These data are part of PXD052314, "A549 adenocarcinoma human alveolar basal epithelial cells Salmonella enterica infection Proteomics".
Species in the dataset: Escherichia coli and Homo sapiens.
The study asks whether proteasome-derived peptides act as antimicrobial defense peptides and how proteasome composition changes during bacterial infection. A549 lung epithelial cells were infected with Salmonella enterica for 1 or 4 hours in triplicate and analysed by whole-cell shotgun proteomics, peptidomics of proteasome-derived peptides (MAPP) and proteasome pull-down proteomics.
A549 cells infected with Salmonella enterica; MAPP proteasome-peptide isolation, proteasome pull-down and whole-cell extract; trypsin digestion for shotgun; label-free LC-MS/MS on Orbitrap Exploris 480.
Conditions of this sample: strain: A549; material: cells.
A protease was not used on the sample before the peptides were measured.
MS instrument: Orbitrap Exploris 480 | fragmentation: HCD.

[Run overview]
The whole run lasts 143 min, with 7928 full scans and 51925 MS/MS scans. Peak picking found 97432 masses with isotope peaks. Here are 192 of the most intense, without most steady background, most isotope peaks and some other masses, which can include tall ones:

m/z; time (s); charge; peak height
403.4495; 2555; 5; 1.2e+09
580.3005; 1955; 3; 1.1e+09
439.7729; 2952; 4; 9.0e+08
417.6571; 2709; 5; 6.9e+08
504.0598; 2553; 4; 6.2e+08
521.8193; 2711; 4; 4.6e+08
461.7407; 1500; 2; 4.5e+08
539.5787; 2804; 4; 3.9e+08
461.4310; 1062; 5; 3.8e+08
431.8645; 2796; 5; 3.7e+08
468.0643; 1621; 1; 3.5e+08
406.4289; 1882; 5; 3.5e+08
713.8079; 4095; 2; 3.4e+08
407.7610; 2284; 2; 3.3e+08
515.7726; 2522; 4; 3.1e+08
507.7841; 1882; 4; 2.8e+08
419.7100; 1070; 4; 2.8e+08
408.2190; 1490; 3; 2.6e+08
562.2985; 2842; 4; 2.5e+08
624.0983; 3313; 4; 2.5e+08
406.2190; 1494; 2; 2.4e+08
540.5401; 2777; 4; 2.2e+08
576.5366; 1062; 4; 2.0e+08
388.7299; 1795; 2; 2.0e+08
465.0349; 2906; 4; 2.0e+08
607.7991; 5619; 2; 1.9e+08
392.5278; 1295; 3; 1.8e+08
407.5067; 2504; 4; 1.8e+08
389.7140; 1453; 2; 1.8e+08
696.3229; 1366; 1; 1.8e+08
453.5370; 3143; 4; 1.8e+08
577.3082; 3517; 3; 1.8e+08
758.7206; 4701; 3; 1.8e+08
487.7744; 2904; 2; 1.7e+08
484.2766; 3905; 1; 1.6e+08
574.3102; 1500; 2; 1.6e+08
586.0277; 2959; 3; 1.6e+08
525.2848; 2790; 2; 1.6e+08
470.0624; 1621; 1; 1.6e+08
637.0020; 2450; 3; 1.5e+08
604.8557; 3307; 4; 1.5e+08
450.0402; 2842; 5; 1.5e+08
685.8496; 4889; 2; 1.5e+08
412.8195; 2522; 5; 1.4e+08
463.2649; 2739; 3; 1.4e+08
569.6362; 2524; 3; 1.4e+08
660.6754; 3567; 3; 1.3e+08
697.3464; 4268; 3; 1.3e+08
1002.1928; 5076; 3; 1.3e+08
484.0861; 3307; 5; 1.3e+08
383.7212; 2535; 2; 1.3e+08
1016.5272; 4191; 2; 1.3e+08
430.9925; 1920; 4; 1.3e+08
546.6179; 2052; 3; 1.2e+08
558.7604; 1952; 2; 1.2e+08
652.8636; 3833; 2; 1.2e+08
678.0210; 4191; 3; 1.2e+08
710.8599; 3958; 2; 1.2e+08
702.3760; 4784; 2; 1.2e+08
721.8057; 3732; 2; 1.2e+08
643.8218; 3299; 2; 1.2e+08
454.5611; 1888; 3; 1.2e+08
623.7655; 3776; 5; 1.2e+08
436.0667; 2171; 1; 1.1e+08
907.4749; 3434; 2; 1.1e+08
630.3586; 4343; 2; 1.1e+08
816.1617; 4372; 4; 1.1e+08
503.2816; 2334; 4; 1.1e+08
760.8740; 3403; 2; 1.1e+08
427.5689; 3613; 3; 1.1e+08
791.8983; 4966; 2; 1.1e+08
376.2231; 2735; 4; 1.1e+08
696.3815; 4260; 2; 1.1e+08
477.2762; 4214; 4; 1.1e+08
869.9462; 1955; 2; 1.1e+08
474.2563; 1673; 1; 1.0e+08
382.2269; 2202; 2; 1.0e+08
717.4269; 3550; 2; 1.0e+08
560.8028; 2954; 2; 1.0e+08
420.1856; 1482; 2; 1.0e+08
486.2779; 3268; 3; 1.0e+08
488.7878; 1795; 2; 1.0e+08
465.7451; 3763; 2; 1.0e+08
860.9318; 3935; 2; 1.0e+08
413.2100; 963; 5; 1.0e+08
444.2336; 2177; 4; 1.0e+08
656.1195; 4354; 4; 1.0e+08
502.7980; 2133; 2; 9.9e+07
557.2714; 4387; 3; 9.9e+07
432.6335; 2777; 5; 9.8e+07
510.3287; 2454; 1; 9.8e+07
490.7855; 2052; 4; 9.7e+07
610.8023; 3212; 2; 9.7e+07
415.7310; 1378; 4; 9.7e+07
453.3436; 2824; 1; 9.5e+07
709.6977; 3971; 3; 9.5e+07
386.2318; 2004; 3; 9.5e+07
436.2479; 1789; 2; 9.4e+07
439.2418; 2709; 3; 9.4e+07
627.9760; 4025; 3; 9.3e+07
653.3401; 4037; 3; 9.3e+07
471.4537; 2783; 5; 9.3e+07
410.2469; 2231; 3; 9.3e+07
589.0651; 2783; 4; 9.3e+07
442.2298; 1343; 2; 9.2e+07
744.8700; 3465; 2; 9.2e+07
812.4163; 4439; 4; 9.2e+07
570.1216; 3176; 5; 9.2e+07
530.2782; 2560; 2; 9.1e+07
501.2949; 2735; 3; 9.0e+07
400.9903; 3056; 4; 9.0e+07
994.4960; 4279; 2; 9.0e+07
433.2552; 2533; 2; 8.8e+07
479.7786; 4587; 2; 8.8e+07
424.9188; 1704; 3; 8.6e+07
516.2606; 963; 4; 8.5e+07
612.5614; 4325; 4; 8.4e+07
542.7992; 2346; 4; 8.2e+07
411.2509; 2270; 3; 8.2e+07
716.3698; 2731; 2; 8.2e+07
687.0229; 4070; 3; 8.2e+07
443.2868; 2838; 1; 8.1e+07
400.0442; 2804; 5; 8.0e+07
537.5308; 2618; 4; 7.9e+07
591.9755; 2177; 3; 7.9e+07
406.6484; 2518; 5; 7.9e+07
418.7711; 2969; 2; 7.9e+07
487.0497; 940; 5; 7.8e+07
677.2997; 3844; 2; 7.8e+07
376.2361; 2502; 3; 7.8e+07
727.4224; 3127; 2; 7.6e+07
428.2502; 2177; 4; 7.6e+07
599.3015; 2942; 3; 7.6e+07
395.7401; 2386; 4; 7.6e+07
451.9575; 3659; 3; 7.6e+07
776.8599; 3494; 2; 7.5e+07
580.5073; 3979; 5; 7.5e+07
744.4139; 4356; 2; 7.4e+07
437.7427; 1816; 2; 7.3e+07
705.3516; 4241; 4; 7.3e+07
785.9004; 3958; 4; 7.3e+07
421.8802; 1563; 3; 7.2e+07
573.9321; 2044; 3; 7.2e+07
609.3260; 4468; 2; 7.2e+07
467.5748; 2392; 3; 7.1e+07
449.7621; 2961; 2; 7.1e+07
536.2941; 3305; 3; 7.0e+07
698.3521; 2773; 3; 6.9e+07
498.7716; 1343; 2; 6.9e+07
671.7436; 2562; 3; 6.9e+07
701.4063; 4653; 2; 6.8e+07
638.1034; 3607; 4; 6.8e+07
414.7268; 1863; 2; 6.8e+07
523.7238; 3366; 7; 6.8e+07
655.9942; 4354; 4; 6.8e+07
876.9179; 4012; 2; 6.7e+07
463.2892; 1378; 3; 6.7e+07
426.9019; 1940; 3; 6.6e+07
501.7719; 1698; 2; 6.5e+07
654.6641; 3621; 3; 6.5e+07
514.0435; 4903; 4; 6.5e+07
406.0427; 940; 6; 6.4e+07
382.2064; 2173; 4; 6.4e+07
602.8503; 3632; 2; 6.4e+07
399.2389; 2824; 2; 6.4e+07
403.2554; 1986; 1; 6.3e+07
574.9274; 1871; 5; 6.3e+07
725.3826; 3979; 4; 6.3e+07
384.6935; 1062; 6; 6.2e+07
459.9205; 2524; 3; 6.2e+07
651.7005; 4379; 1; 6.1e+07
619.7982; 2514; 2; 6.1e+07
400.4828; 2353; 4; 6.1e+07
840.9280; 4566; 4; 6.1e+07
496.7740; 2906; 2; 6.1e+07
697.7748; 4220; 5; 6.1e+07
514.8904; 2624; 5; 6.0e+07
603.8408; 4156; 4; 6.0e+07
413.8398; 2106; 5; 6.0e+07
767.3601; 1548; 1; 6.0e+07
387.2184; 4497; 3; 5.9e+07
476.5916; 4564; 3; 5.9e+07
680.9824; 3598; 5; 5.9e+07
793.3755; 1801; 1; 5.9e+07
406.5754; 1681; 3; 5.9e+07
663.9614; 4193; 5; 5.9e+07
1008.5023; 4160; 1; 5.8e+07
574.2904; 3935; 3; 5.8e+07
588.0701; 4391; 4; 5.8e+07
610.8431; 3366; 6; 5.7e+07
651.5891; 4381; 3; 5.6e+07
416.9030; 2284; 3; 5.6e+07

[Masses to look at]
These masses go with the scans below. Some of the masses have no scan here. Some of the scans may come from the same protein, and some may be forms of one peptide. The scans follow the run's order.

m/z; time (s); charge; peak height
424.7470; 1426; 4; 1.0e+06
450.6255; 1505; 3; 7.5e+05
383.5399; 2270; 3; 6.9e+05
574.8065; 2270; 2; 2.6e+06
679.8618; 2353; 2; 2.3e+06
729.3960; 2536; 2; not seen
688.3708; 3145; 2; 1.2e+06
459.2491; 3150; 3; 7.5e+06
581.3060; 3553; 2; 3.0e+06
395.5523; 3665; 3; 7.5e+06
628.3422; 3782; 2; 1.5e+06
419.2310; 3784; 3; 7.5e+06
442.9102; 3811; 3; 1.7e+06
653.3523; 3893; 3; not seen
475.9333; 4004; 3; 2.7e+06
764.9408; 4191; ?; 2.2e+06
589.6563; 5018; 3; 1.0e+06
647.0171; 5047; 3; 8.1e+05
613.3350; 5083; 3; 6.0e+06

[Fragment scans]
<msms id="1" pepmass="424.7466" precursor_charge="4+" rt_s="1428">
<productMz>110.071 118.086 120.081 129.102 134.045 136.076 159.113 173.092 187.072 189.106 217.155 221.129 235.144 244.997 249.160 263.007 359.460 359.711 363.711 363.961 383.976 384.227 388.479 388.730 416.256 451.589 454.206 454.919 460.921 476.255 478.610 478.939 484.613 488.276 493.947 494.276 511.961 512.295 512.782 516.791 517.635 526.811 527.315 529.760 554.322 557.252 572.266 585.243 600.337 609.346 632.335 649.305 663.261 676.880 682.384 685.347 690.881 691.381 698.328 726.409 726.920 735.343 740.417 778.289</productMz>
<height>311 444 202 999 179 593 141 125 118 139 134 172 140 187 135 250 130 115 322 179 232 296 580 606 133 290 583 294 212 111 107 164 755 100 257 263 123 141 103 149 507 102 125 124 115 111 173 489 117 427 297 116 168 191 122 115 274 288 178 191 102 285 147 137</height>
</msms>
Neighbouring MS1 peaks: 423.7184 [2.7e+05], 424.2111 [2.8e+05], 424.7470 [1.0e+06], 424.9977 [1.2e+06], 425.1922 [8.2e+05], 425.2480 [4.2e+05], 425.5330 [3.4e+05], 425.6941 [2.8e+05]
Peaks accounted for: imm. H at 110.071; y1+ at 118.086; imm. Y at 136.076; y2+ at 217.155; b11+++ at 460.921; b12+++ at 493.947; b12+++ M+1 at 494.276; b8++ at 516.791; b10-H2O++ at 600.337; b10++ at 609.346; b11++ at 690.881; b11++ M+1 at 691.381; b12++ at 740.417
Ranked matches: {"ERLKHRPDGKYVVV": "90%"}

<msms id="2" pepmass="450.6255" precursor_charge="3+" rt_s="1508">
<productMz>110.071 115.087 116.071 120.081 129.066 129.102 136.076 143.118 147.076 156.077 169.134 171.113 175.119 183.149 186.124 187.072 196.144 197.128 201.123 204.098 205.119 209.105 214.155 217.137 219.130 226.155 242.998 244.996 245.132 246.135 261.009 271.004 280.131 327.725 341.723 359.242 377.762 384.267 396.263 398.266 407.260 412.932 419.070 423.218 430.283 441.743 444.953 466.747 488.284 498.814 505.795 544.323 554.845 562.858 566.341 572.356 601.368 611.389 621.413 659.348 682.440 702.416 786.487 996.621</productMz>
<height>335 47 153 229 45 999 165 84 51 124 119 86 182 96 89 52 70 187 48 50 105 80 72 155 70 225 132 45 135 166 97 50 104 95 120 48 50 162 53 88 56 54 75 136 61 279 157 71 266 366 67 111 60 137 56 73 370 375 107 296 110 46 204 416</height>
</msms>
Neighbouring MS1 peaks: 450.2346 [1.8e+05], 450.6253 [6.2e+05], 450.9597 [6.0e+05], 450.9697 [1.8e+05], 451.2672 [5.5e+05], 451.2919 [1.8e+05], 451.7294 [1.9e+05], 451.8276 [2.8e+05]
Peaks accounted for: b2+ at 226.155; int KPIG at 396.263; precursor-NH3+++ at 444.953; y4+ at 488.284; y9++ at 498.814; y10++ at 562.858; y5+ at 601.368; y11++ at 611.389; b6+ at 621.413; y7+ at 786.487; y9+ at 996.621
Ranked matches: {"KPKPIGKLAREI": "99%"}

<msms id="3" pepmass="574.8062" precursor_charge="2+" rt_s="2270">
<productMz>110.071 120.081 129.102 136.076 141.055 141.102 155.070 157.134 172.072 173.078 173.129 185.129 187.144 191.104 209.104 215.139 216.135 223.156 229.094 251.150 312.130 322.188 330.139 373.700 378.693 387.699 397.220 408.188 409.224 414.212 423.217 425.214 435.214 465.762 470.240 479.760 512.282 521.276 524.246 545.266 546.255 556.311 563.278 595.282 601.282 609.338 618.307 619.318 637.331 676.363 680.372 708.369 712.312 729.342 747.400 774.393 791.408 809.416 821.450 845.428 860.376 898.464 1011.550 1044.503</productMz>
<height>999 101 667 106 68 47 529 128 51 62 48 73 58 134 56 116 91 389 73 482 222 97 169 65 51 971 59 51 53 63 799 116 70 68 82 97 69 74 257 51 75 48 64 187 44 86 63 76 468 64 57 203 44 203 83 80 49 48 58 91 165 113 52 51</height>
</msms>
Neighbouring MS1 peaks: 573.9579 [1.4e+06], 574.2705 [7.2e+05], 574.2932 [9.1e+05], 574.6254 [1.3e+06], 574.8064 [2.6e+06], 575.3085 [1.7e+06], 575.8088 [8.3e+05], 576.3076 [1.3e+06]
Peaks accounted for: imm. H at 110.071; int AI-CO at 157.134; int AI at 185.129; int LT-CO at 187.144; y2+ at 191.104; int HA at 209.104; int LT at 215.139; a2+ at 223.156; b2+ at 251.150; int IHA at 322.188; b7-H2O++ at 378.693; b7++ at 387.699; b4+ at 409.224; b8-H2O++ at 414.212; b8++ at 423.217; b9++ at 479.760; y5+ at 512.282; b10-H2O++ at 521.276; b5+ at 524.246; a6+ at 609.338; b6-H2O+ at 619.318; b6+ at 637.331; b7+ at 774.393; b8+ at 845.428; y9+ at 898.464; y10+ at 1011.550
Ranked matches: {"HLTGDIHAITA": "99%"}

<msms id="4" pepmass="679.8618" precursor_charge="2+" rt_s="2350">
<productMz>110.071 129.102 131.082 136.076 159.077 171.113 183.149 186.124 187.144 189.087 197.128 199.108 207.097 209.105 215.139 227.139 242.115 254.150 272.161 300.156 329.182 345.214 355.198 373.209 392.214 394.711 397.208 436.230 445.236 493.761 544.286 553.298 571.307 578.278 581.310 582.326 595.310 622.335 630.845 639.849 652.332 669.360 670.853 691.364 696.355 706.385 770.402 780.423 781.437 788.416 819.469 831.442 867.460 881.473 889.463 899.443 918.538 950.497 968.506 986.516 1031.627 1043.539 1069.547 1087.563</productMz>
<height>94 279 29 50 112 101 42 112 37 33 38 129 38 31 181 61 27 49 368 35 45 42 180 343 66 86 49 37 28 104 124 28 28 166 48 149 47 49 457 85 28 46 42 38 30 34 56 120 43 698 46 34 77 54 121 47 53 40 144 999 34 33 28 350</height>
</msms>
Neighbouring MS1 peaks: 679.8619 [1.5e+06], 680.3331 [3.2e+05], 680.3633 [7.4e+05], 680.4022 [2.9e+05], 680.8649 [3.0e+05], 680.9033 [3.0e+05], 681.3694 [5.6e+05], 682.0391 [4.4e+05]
Peaks accounted for: a2+ at 131.082; b2+ at 159.077; int GI at 171.113; int GK at 186.124; int IT-CO at 187.144; y2-H2O+ at 189.087; int IT-H2O at 197.128; int TP at 199.108; y2+ at 207.097; int IT at 215.139; b3-H2O+ at 254.150; b3+ at 272.161; int TPT at 300.156; a4+ at 345.214; b4-H2O+ at 355.198; b4+ at 373.209; y4+ at 392.214; y8++ at 394.711; int TPTP at 397.208; y9-H2O++ at 436.230; y9++ at 445.236; y10++ at 493.761; y11++ at 544.286; b6-H2O+ at 553.298; b6+ at 571.307; y6+ at 578.278; int PLGEGK at 582.326; int PTPLGE at 595.310; precursor-H2O++ at 670.853; y7+ at 691.364; y8-H2O+ at 770.402; y8+ at 788.416; y9+ at 889.463; y10-H2O+ at 968.506; y10+ at 986.516; y11-H2O+ at 1069.547; y11+ at 1087.563
Ranked matches: {"TGITPTPLGEGKST": "99%"}

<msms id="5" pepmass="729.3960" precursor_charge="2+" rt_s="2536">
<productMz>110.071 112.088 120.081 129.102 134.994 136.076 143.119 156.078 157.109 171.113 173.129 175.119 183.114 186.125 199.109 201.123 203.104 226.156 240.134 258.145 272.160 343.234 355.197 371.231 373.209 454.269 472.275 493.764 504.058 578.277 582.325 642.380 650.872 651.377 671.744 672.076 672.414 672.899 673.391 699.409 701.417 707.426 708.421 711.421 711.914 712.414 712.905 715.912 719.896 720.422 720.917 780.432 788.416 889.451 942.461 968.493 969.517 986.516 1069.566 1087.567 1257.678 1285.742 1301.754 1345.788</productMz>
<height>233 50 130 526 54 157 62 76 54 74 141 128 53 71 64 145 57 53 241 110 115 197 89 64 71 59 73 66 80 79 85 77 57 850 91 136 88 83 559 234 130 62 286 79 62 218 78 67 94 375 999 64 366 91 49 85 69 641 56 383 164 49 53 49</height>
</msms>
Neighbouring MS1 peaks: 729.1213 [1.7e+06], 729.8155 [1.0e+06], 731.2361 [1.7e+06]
Compared with scan 4, this peptide measures about 99.07 Da heavier. The peaks in common include scan 4's y6+, y8+, y9+, y10+, y10++ and y11+. Moved by the same mass: that scan's b2+ to 258.145 (b3+ here), b3+ to 371.231 (b4+ here), b4+ to 472.275 (b5+ here).
Peaks accounted for: a2+ at 173.129; b2-H2O+ at 183.114; b2+ at 201.123; b3-H2O+ at 240.134; b3+ at 258.145; int TGI at 272.160; a4+ at 343.234; b4+ at 371.231; int TGIT at 373.209; b5-H2O+ at 454.269; b5+ at 472.275; y10++ at 493.764; y6+ at 578.277; int PLGEGK at 582.325; y8+ at 788.416; y9+ at 889.451; y10-H2O+ at 968.493; y10+ at 986.516; y11-H2O+ at 1069.566; y11+ at 1087.567; y13+ at 1257.678
Ranked matches: {"VTGITPTPLGEGKST": "99%"}

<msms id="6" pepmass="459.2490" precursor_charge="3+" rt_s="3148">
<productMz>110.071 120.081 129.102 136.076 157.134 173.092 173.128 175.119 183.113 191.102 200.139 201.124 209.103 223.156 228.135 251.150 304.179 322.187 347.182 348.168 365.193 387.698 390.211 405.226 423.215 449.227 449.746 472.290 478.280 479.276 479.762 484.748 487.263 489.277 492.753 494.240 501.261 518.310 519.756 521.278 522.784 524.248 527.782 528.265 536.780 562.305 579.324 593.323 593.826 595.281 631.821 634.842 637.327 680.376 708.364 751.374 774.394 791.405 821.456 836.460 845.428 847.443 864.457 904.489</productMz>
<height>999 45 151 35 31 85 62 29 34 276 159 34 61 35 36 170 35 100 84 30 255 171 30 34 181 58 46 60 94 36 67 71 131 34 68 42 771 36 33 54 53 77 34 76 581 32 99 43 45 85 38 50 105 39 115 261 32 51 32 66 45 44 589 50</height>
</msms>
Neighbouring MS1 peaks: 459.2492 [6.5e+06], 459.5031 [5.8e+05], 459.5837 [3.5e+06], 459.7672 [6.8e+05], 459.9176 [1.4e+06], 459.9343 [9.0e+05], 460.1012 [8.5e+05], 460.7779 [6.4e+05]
Compared with scan 3, the neutral mass is about 227.13 Da heavier. Shared peaks include scan 3's y2+. Moved by the same mass, divided by the ion's charge: that scan's b2+ to 478.280 (b4+ here), b5+ to 751.374 (b7+ here), b6+ to 864.457 (b8+ here), b7++ to 501.261 (b9++ here), b8++ to 536.780 (b10++ here).
Peaks accounted for: imm. H at 110.071; y2-H2O+ at 173.092; y2+ at 191.102; a2+ at 200.139; int HA at 209.103; int LH-CO at 223.156; b2+ at 228.135; int LH at 251.150; y6-H2O++ at 304.179; int IHA at 322.187; b3-H2O+ at 347.182; b3-NH3+ at 348.168; b3+ at 365.193; b4+ at 478.280; b9-NH3++ at 492.753; b9++ at 501.261; b10-NH3++ at 528.265; b10++ at 536.780; b5+ at 579.324; b11++ at 593.323; b11++ M+1 at 593.826; b12-H2O++ at 634.842; b7+ at 751.374; a8+ at 836.460; b8+ at 864.457
Ranked matches: {"NLHLTGDIHAITA": "99%"}

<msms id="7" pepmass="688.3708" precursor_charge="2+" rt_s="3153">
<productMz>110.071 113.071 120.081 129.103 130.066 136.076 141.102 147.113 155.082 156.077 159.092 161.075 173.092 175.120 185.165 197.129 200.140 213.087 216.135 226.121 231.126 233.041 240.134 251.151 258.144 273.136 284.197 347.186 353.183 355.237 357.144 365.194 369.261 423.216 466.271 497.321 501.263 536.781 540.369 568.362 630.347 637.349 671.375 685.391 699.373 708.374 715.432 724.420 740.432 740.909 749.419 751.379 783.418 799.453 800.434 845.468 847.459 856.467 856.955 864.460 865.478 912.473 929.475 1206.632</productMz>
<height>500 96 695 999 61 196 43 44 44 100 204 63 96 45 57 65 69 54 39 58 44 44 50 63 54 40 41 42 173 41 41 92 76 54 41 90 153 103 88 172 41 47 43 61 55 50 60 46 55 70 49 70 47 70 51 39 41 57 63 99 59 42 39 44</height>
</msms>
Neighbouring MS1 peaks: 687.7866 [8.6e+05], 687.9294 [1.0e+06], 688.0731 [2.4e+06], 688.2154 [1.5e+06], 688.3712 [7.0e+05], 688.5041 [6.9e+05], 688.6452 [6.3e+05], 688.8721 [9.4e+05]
The same neutral mass as scan 6, at another charge and at about the same time. The peaks in common include scan 6's b3+, b7+, b8+, b9++ and b10++.
Peaks accounted for: imm. H at 110.071; y2-H2O+ at 173.092; a2+ at 200.140; b3-H2O+ at 347.186; b3+ at 365.194; b9++ at 501.263; b10++ at 536.781; b7+ at 751.379; b8+ at 864.460
Ranked matches: {"NLHLTGDIHAITA": "90%"}

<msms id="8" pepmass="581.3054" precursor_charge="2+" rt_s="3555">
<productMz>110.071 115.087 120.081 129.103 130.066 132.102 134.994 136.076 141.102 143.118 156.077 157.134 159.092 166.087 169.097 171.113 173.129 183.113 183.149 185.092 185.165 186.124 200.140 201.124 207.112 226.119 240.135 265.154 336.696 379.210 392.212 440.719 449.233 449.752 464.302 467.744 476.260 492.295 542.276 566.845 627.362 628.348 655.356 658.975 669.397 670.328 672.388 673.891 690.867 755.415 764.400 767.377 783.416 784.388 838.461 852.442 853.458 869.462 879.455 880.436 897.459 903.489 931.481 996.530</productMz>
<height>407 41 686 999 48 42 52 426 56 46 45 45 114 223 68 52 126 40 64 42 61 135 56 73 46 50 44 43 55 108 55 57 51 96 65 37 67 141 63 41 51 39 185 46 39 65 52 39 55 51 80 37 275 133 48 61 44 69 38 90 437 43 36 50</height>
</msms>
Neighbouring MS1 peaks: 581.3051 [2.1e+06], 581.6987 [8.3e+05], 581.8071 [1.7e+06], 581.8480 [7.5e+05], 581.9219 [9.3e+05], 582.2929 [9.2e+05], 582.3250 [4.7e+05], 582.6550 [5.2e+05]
Peaks accounted for: imm. H at 110.071; imm. F at 120.081; imm. Y at 136.076; a2+ at 143.118; y1+ at 166.087; b2+ at 171.113; y2+ at 265.154; b4+ at 379.210; b7++ at 392.212; b8-NH3++ at 440.719; b8++ at 449.233; a5+ at 464.302; b5+ at 492.295; int HLYQ at 542.276; a6+ at 627.362; b6+ at 655.356; b7+ at 783.416; a8+ at 869.462; b8-H2O+ at 879.455; b8-NH3+ at 880.436; b8+ at 897.459; b9+ at 996.530
Ranked matches: {"LGAHLYQNVF": "99%"}

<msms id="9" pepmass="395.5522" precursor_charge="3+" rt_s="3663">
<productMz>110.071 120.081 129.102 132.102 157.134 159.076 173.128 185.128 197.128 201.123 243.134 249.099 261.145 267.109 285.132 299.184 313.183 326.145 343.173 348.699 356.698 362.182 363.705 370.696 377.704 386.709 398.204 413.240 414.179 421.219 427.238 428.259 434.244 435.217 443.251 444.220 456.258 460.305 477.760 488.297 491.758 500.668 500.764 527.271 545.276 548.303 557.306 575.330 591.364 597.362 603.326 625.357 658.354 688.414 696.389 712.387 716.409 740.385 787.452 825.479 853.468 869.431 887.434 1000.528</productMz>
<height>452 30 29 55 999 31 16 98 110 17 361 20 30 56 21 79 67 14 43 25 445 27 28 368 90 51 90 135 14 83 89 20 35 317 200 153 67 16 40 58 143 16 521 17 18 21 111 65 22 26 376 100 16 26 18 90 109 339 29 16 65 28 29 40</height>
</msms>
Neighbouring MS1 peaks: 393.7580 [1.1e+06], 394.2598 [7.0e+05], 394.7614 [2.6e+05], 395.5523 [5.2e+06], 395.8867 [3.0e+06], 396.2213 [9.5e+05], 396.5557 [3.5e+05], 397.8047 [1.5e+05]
Peaks accounted for: imm. H at 110.071; imm. F at 120.081; y1+ at 132.102; a2+ at 157.134; b2+ at 185.128; y2-H2O+ at 243.134; int HE-H2O at 249.099; y2+ at 261.145; int HE at 267.109; int DAR at 343.173; y3+ at 398.204; int FHE at 414.179; y7-H2O++ at 434.244; y7++ at 443.251; int IDAR at 456.258; int ARIF at 488.297; y8-H2O++ at 491.758; y8++ at 500.764; b9++ at 527.271; y4+ at 545.276; y9-H2O++ at 548.303; y9++ at 557.306; y5+ at 658.354; b7+ at 787.452; y8+ at 1000.528
Ranked matches: {"AIDARIFHEL": "99%"}

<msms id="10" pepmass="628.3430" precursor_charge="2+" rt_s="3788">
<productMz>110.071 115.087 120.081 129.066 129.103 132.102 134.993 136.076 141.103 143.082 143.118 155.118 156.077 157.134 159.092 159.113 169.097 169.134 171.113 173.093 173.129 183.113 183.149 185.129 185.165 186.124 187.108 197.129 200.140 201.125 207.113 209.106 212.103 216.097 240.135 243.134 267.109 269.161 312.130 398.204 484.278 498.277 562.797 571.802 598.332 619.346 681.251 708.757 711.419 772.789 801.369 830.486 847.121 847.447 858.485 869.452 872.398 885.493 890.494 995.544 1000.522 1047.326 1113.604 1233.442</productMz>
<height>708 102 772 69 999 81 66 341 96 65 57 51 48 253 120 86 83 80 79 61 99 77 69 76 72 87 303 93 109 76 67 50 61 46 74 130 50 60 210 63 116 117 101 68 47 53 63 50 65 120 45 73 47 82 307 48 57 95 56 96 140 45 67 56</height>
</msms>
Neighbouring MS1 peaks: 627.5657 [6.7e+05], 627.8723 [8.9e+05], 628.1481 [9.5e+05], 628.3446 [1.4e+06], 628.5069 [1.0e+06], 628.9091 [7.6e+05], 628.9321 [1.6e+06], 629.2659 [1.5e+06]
Against scan 9, the neutral mass is about 71.04 Da heavier. Recurring here: scan 9's y1+, y3+ and y8+. Shifted by that mass, divided by the ion's charge: scan 9's b7+ to 858.485 (b8+ here), b9++ to 562.797 (b10++ here).
Peaks accounted for: imm. H at 110.071; a2+ at 115.087; imm. F at 120.081; y1+ at 132.102; b2+ at 143.082; y2-H2O+ at 243.134; y3+ at 398.204; b9++ at 498.277; b10++ at 562.797; b6+ at 598.332; precursor-H2O++ at 619.346; b7+ at 711.419; a8+ at 830.486; b8+ at 858.485; y7+ at 885.493; b9+ at 995.544; y8+ at 1000.522; y9+ at 1113.604
Ranked matches: {"AAIDARIFHEL": "99%"}

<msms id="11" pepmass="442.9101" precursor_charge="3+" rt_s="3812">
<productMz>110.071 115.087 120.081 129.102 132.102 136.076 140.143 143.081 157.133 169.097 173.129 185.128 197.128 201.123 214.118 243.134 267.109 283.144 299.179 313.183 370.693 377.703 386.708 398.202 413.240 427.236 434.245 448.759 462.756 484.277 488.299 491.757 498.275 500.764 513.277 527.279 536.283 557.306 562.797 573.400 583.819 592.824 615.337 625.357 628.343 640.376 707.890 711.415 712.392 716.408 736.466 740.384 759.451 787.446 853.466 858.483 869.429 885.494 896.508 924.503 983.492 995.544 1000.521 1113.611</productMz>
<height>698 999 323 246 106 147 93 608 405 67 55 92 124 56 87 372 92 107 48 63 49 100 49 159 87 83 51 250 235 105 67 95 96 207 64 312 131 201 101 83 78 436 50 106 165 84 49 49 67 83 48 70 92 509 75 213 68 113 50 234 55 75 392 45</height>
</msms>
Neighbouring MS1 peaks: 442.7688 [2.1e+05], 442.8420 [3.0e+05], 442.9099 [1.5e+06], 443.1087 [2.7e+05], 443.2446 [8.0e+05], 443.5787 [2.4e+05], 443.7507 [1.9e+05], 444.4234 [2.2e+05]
Relative to scan 10, the neutral mass is about 71.04 Da heavier. Recurring here: scan 10's b2+, y1+, y3+, y7+, y8+ and y9+.
Peaks accounted for: imm. H at 110.071; a2+ at 115.087; imm. F at 120.081; y1+ at 132.102; b2+ at 143.081; int AI-CO at 157.133; int AI at 185.128; b3+ at 214.118; y2-H2O+ at 243.134; int HE at 267.109; y3+ at 398.202; y7-H2O++ at 434.245; int ARIF at 488.299; y8-H2O++ at 491.757; y8++ at 500.764; y9++ at 557.306; y10-H2O++ at 583.819; y10++ at 592.824; y11++ at 628.343; y7+ at 885.494; y8-NH3+ at 983.492; y8+ at 1000.521; y9+ at 1113.611
Ranked matches: {"AAAIDARIFHEL": "99%"}

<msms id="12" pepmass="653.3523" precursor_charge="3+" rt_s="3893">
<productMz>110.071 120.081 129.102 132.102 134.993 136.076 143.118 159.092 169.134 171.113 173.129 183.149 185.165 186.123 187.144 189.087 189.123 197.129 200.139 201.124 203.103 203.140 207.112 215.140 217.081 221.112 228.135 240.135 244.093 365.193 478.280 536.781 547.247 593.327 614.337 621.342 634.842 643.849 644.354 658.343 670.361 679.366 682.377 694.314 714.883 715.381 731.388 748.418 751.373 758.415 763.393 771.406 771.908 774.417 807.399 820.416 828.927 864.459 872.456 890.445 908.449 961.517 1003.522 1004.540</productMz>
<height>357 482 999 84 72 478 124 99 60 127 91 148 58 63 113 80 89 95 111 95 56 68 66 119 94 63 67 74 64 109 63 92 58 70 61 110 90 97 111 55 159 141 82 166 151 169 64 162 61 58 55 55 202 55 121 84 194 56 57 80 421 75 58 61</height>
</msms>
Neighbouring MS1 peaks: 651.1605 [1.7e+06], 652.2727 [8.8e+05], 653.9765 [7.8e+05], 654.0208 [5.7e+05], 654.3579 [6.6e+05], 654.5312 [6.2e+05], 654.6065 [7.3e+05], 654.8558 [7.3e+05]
Relative to scan 7, this peptide measures about 582.31 Da heavier. The peaks in common include that scan's b3+, b7+, b8+ and b10++.
Peaks accounted for: imm. H at 110.071; y2-H2O+ at 171.113; y2+ at 189.123; a2+ at 200.139; b2+ at 228.135; b3+ at 365.193; b4+ at 478.280; b10++ at 536.781; b11++ at 593.327; b12-H2O++ at 634.842; b12++ at 643.849; b12++ M+1 at 644.354; b13-H2O++ at 670.361; b13++ at 679.366; b14++ at 714.883; b14++ M+1 at 715.381; b7+ at 751.373; b15-NH3++ at 763.393; b15++ at 771.908; b16-NH3++ at 820.416; b16++ at 828.927; b8+ at 864.459
Ranked matches: {"NLHLTGDIHAITAANNLVA": "99%"}

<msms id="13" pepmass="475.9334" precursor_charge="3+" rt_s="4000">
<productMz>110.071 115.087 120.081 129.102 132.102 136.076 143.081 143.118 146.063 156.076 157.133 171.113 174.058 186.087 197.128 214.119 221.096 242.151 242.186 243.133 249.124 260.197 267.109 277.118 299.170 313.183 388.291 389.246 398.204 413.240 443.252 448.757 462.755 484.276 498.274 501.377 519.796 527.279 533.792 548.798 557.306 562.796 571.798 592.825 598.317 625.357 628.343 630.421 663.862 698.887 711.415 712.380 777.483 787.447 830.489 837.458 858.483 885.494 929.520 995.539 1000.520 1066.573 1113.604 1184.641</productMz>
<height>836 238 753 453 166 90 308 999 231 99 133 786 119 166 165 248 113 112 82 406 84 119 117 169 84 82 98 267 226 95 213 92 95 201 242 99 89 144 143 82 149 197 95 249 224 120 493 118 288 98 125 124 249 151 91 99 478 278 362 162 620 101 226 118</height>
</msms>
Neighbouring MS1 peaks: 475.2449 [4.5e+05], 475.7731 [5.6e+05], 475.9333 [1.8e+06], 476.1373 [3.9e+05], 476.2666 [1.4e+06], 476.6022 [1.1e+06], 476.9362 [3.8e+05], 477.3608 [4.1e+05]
Relative to scan 11, this peptide measures about 99.07 Da heavier. Shared peaks include that scan's y1+, y3+, y7+, y8+, y9+, y9++, y10++ and y11++. Moved by the same mass: that scan's b2+ to 242.151 (b3+ here).
Peaks accounted for: imm. H at 110.071; int AA-CO at 115.087; imm. F at 120.081; y1+ at 132.102; int AA at 143.081; a2+ at 143.118; b2+ at 171.113; int AAA at 214.119; b3+ at 242.151; y2-H2O+ at 243.133; int HE at 267.109; y3+ at 398.204; y7++ at 443.252; y9-NH3++ at 548.798; y9++ at 557.306; y10++ at 592.825; y11++ at 628.343; y12++ at 663.862; y7+ at 885.494; y8+ at 1000.520; y9+ at 1113.604; y10+ at 1184.641
Ranked matches: {"VAAAIDARIFHEL": "99%"}

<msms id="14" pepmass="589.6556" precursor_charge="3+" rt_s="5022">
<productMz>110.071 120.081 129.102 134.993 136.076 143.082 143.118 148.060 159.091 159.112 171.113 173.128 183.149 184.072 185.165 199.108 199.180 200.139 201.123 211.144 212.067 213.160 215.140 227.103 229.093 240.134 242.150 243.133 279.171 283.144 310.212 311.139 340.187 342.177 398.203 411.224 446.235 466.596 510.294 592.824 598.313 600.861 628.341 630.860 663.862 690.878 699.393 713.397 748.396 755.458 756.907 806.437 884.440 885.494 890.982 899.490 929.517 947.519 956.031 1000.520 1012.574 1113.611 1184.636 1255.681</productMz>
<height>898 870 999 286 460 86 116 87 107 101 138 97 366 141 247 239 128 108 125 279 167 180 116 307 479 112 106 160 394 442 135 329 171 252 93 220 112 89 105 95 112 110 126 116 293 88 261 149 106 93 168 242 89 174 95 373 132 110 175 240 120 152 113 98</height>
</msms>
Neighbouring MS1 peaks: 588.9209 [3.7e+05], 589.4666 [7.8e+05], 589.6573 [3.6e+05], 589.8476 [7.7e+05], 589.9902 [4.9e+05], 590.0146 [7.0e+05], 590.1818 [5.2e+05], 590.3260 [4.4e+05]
Compared with scan 13, this peptide measures about 341.17 Da heavier. The peaks in common include scan 13's y3+, y7+, y8+, y9+, y10+, y10++, y11++ and y12++.
Peaks accounted for: imm. H at 110.071; imm. F at 120.081; b2-NH3+ at 212.067; b2+ at 229.093; int VAA at 242.150; y2-H2O+ at 243.133; b3+ at 342.177; y3+ at 398.203; y10++ at 592.824; y11++ at 628.341; y12++ at 663.862; y13++ at 713.397; y7+ at 885.494; y8+ at 1000.520; y9+ at 1113.611; y10+ at 1184.636; y11+ at 1255.681
Ranked matches: {"NNLVAAAIDARIFHEL": "99%"}

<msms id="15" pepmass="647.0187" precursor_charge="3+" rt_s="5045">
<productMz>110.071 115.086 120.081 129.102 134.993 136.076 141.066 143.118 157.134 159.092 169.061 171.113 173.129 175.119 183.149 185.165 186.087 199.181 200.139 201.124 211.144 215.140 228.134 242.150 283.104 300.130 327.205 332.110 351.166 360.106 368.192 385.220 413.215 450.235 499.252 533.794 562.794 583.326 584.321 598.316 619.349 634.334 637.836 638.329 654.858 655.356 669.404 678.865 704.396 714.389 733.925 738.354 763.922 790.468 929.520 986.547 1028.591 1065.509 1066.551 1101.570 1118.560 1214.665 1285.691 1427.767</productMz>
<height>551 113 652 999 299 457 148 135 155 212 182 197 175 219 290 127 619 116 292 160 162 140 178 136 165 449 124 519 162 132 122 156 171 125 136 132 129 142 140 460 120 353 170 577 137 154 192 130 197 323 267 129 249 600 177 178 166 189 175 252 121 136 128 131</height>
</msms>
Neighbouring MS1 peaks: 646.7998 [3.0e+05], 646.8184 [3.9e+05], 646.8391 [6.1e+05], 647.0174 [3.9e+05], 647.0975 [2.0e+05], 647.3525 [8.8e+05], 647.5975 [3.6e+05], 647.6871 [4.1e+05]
Relative to scan 14, the neutral mass is about 172.09 Da heavier. Moved by the same mass, divided by the ion's charge: scan 14's y9+ to 1285.691 (y11+ here), y10++ to 678.865 (y12++ here), y11+ to 1427.767 (y13+ here), y11++ to 714.389 (y13++ here).
Peaks accounted for: imm. H at 110.071; imm. F at 120.081; b2-NH3+ at 169.061; b2+ at 186.087; y2-H2O+ at 215.140; int VAA at 242.150; b3-NH3+ at 283.104; b3+ at 300.130; int NLV at 327.205; a4+ at 385.220; b4+ at 413.215; y4+ at 499.252; b6+ at 583.326; y12++ at 678.865; y13++ at 714.389; y14++ at 763.922; y8+ at 986.547; y9+ at 1101.570; y10+ at 1214.665; y11+ at 1285.691; y13+ at 1427.767
Ranked matches: {"ANNLVAAAIDARIFHELT": "99%"}

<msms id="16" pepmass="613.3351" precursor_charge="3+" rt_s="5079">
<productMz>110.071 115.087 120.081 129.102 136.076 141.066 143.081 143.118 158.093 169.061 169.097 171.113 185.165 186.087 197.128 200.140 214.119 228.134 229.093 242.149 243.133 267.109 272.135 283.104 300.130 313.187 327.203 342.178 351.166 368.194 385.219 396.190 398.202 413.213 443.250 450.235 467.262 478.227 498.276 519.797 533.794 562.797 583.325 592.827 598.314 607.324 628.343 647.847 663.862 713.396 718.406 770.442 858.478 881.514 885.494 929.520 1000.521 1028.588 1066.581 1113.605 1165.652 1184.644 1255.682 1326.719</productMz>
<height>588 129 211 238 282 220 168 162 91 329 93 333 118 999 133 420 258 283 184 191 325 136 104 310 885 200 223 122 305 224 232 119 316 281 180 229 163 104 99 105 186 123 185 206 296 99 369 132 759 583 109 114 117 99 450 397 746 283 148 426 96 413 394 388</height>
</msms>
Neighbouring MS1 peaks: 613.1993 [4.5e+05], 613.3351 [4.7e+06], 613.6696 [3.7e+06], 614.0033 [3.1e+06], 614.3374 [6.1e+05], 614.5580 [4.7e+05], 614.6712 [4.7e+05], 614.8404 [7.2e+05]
Compared with scan 14, the neutral mass is about 71.04 Da heavier. Shared peaks include that scan's y8+, y9+, y10+, y10++, y11+, y11++, y12++ and y13++. Shifted by that mass: scan 14's b2+ to 300.130 (b3+ here), b3+ to 413.213 (b4+ here).
Peaks accounted for: imm. H at 110.071; int AA-CO at 115.087; imm. F at 120.081; int AA at 143.081; int VA-CO at 143.118; a2+ at 158.093; b2-NH3+ at 169.061; int VA at 171.113; b2+ at 186.087; int NL-CO at 200.140; int AAA at 214.119; int NL at 228.134; int NN at 229.093; int VAA at 242.149; y2-H2O+ at 243.133; int HE at 267.109; a3+ at 272.135; b3-NH3+ at 283.104; b3+ at 300.130; int VAAA at 313.187; int NLV at 327.203; int NNL at 342.178; a4+ at 385.219; b4-NH3+ at 396.190; y3+ at 398.202; b4+ at 413.213; y7++ at 443.250; b6+ at 583.325; y10++ at 592.827; y11++ at 628.343; y12++ at 663.862; y13++ at 713.396; y7+ at 885.494; y8+ at 1000.521; y9+ at 1113.605; y10+ at 1184.644; y11+ at 1255.682; y12+ at 1326.719
Ranked matches: {"ANNLVAAAIDARIFHEL": "99%"}

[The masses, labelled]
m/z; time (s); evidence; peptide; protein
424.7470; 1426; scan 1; ERLKHRPDGKYVVV; MTHFD1
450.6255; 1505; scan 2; KPKPIGKLAREI; MTHFD1
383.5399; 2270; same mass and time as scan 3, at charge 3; HLTGDIHAITA; MTHFD1 (or a close relative)
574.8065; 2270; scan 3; HLTGDIHAITA; MTHFD1 (or a close relative)
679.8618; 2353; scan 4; TGITPTPLGEGKST; MTHFD1
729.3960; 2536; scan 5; VTGITPTPLGEGKST; MTHFD1
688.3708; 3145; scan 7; NLHLTGDIHAITA; MTHFD1 (or a close relative)
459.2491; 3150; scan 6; NLHLTGDIHAITA; MTHFD1 (or a close relative)
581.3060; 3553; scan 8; LGAHLYQNVF; MTHFD1
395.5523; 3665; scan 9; AIDARIFHEL; MTHFD1
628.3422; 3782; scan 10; AAIDARIFHEL; MTHFD1
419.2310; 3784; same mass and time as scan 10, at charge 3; AAIDARIFHEL; MTHFD1
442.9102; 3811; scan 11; AAAIDARIFHEL; MTHFD1
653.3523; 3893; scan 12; NLHLTGDIHAITAANNLVA; MTHFD1
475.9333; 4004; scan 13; VAAAIDARIFHEL; MTHFD1
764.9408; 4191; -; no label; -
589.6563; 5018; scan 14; NNLVAAAIDARIFHEL; MTHFD1
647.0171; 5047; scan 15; ANNLVAAAIDARIFHELT; MTHFD1
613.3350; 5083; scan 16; ANNLVAAAIDARIFHEL; MTHFD1

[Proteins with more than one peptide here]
- Scans 1, 2, 3, 4, 5, 6, 7, 8, 9, 10, 11, 12, 13, 14, 15 and 16: 15 peptides of C-1-tetrahydrofolate synthase, cytoplasmic (MTHFD1, P11586). These scans cover residues 327-338, 361-388, 397-406 and 439-469 of its 935 residues. 2 of the peptides could also come from a close relative.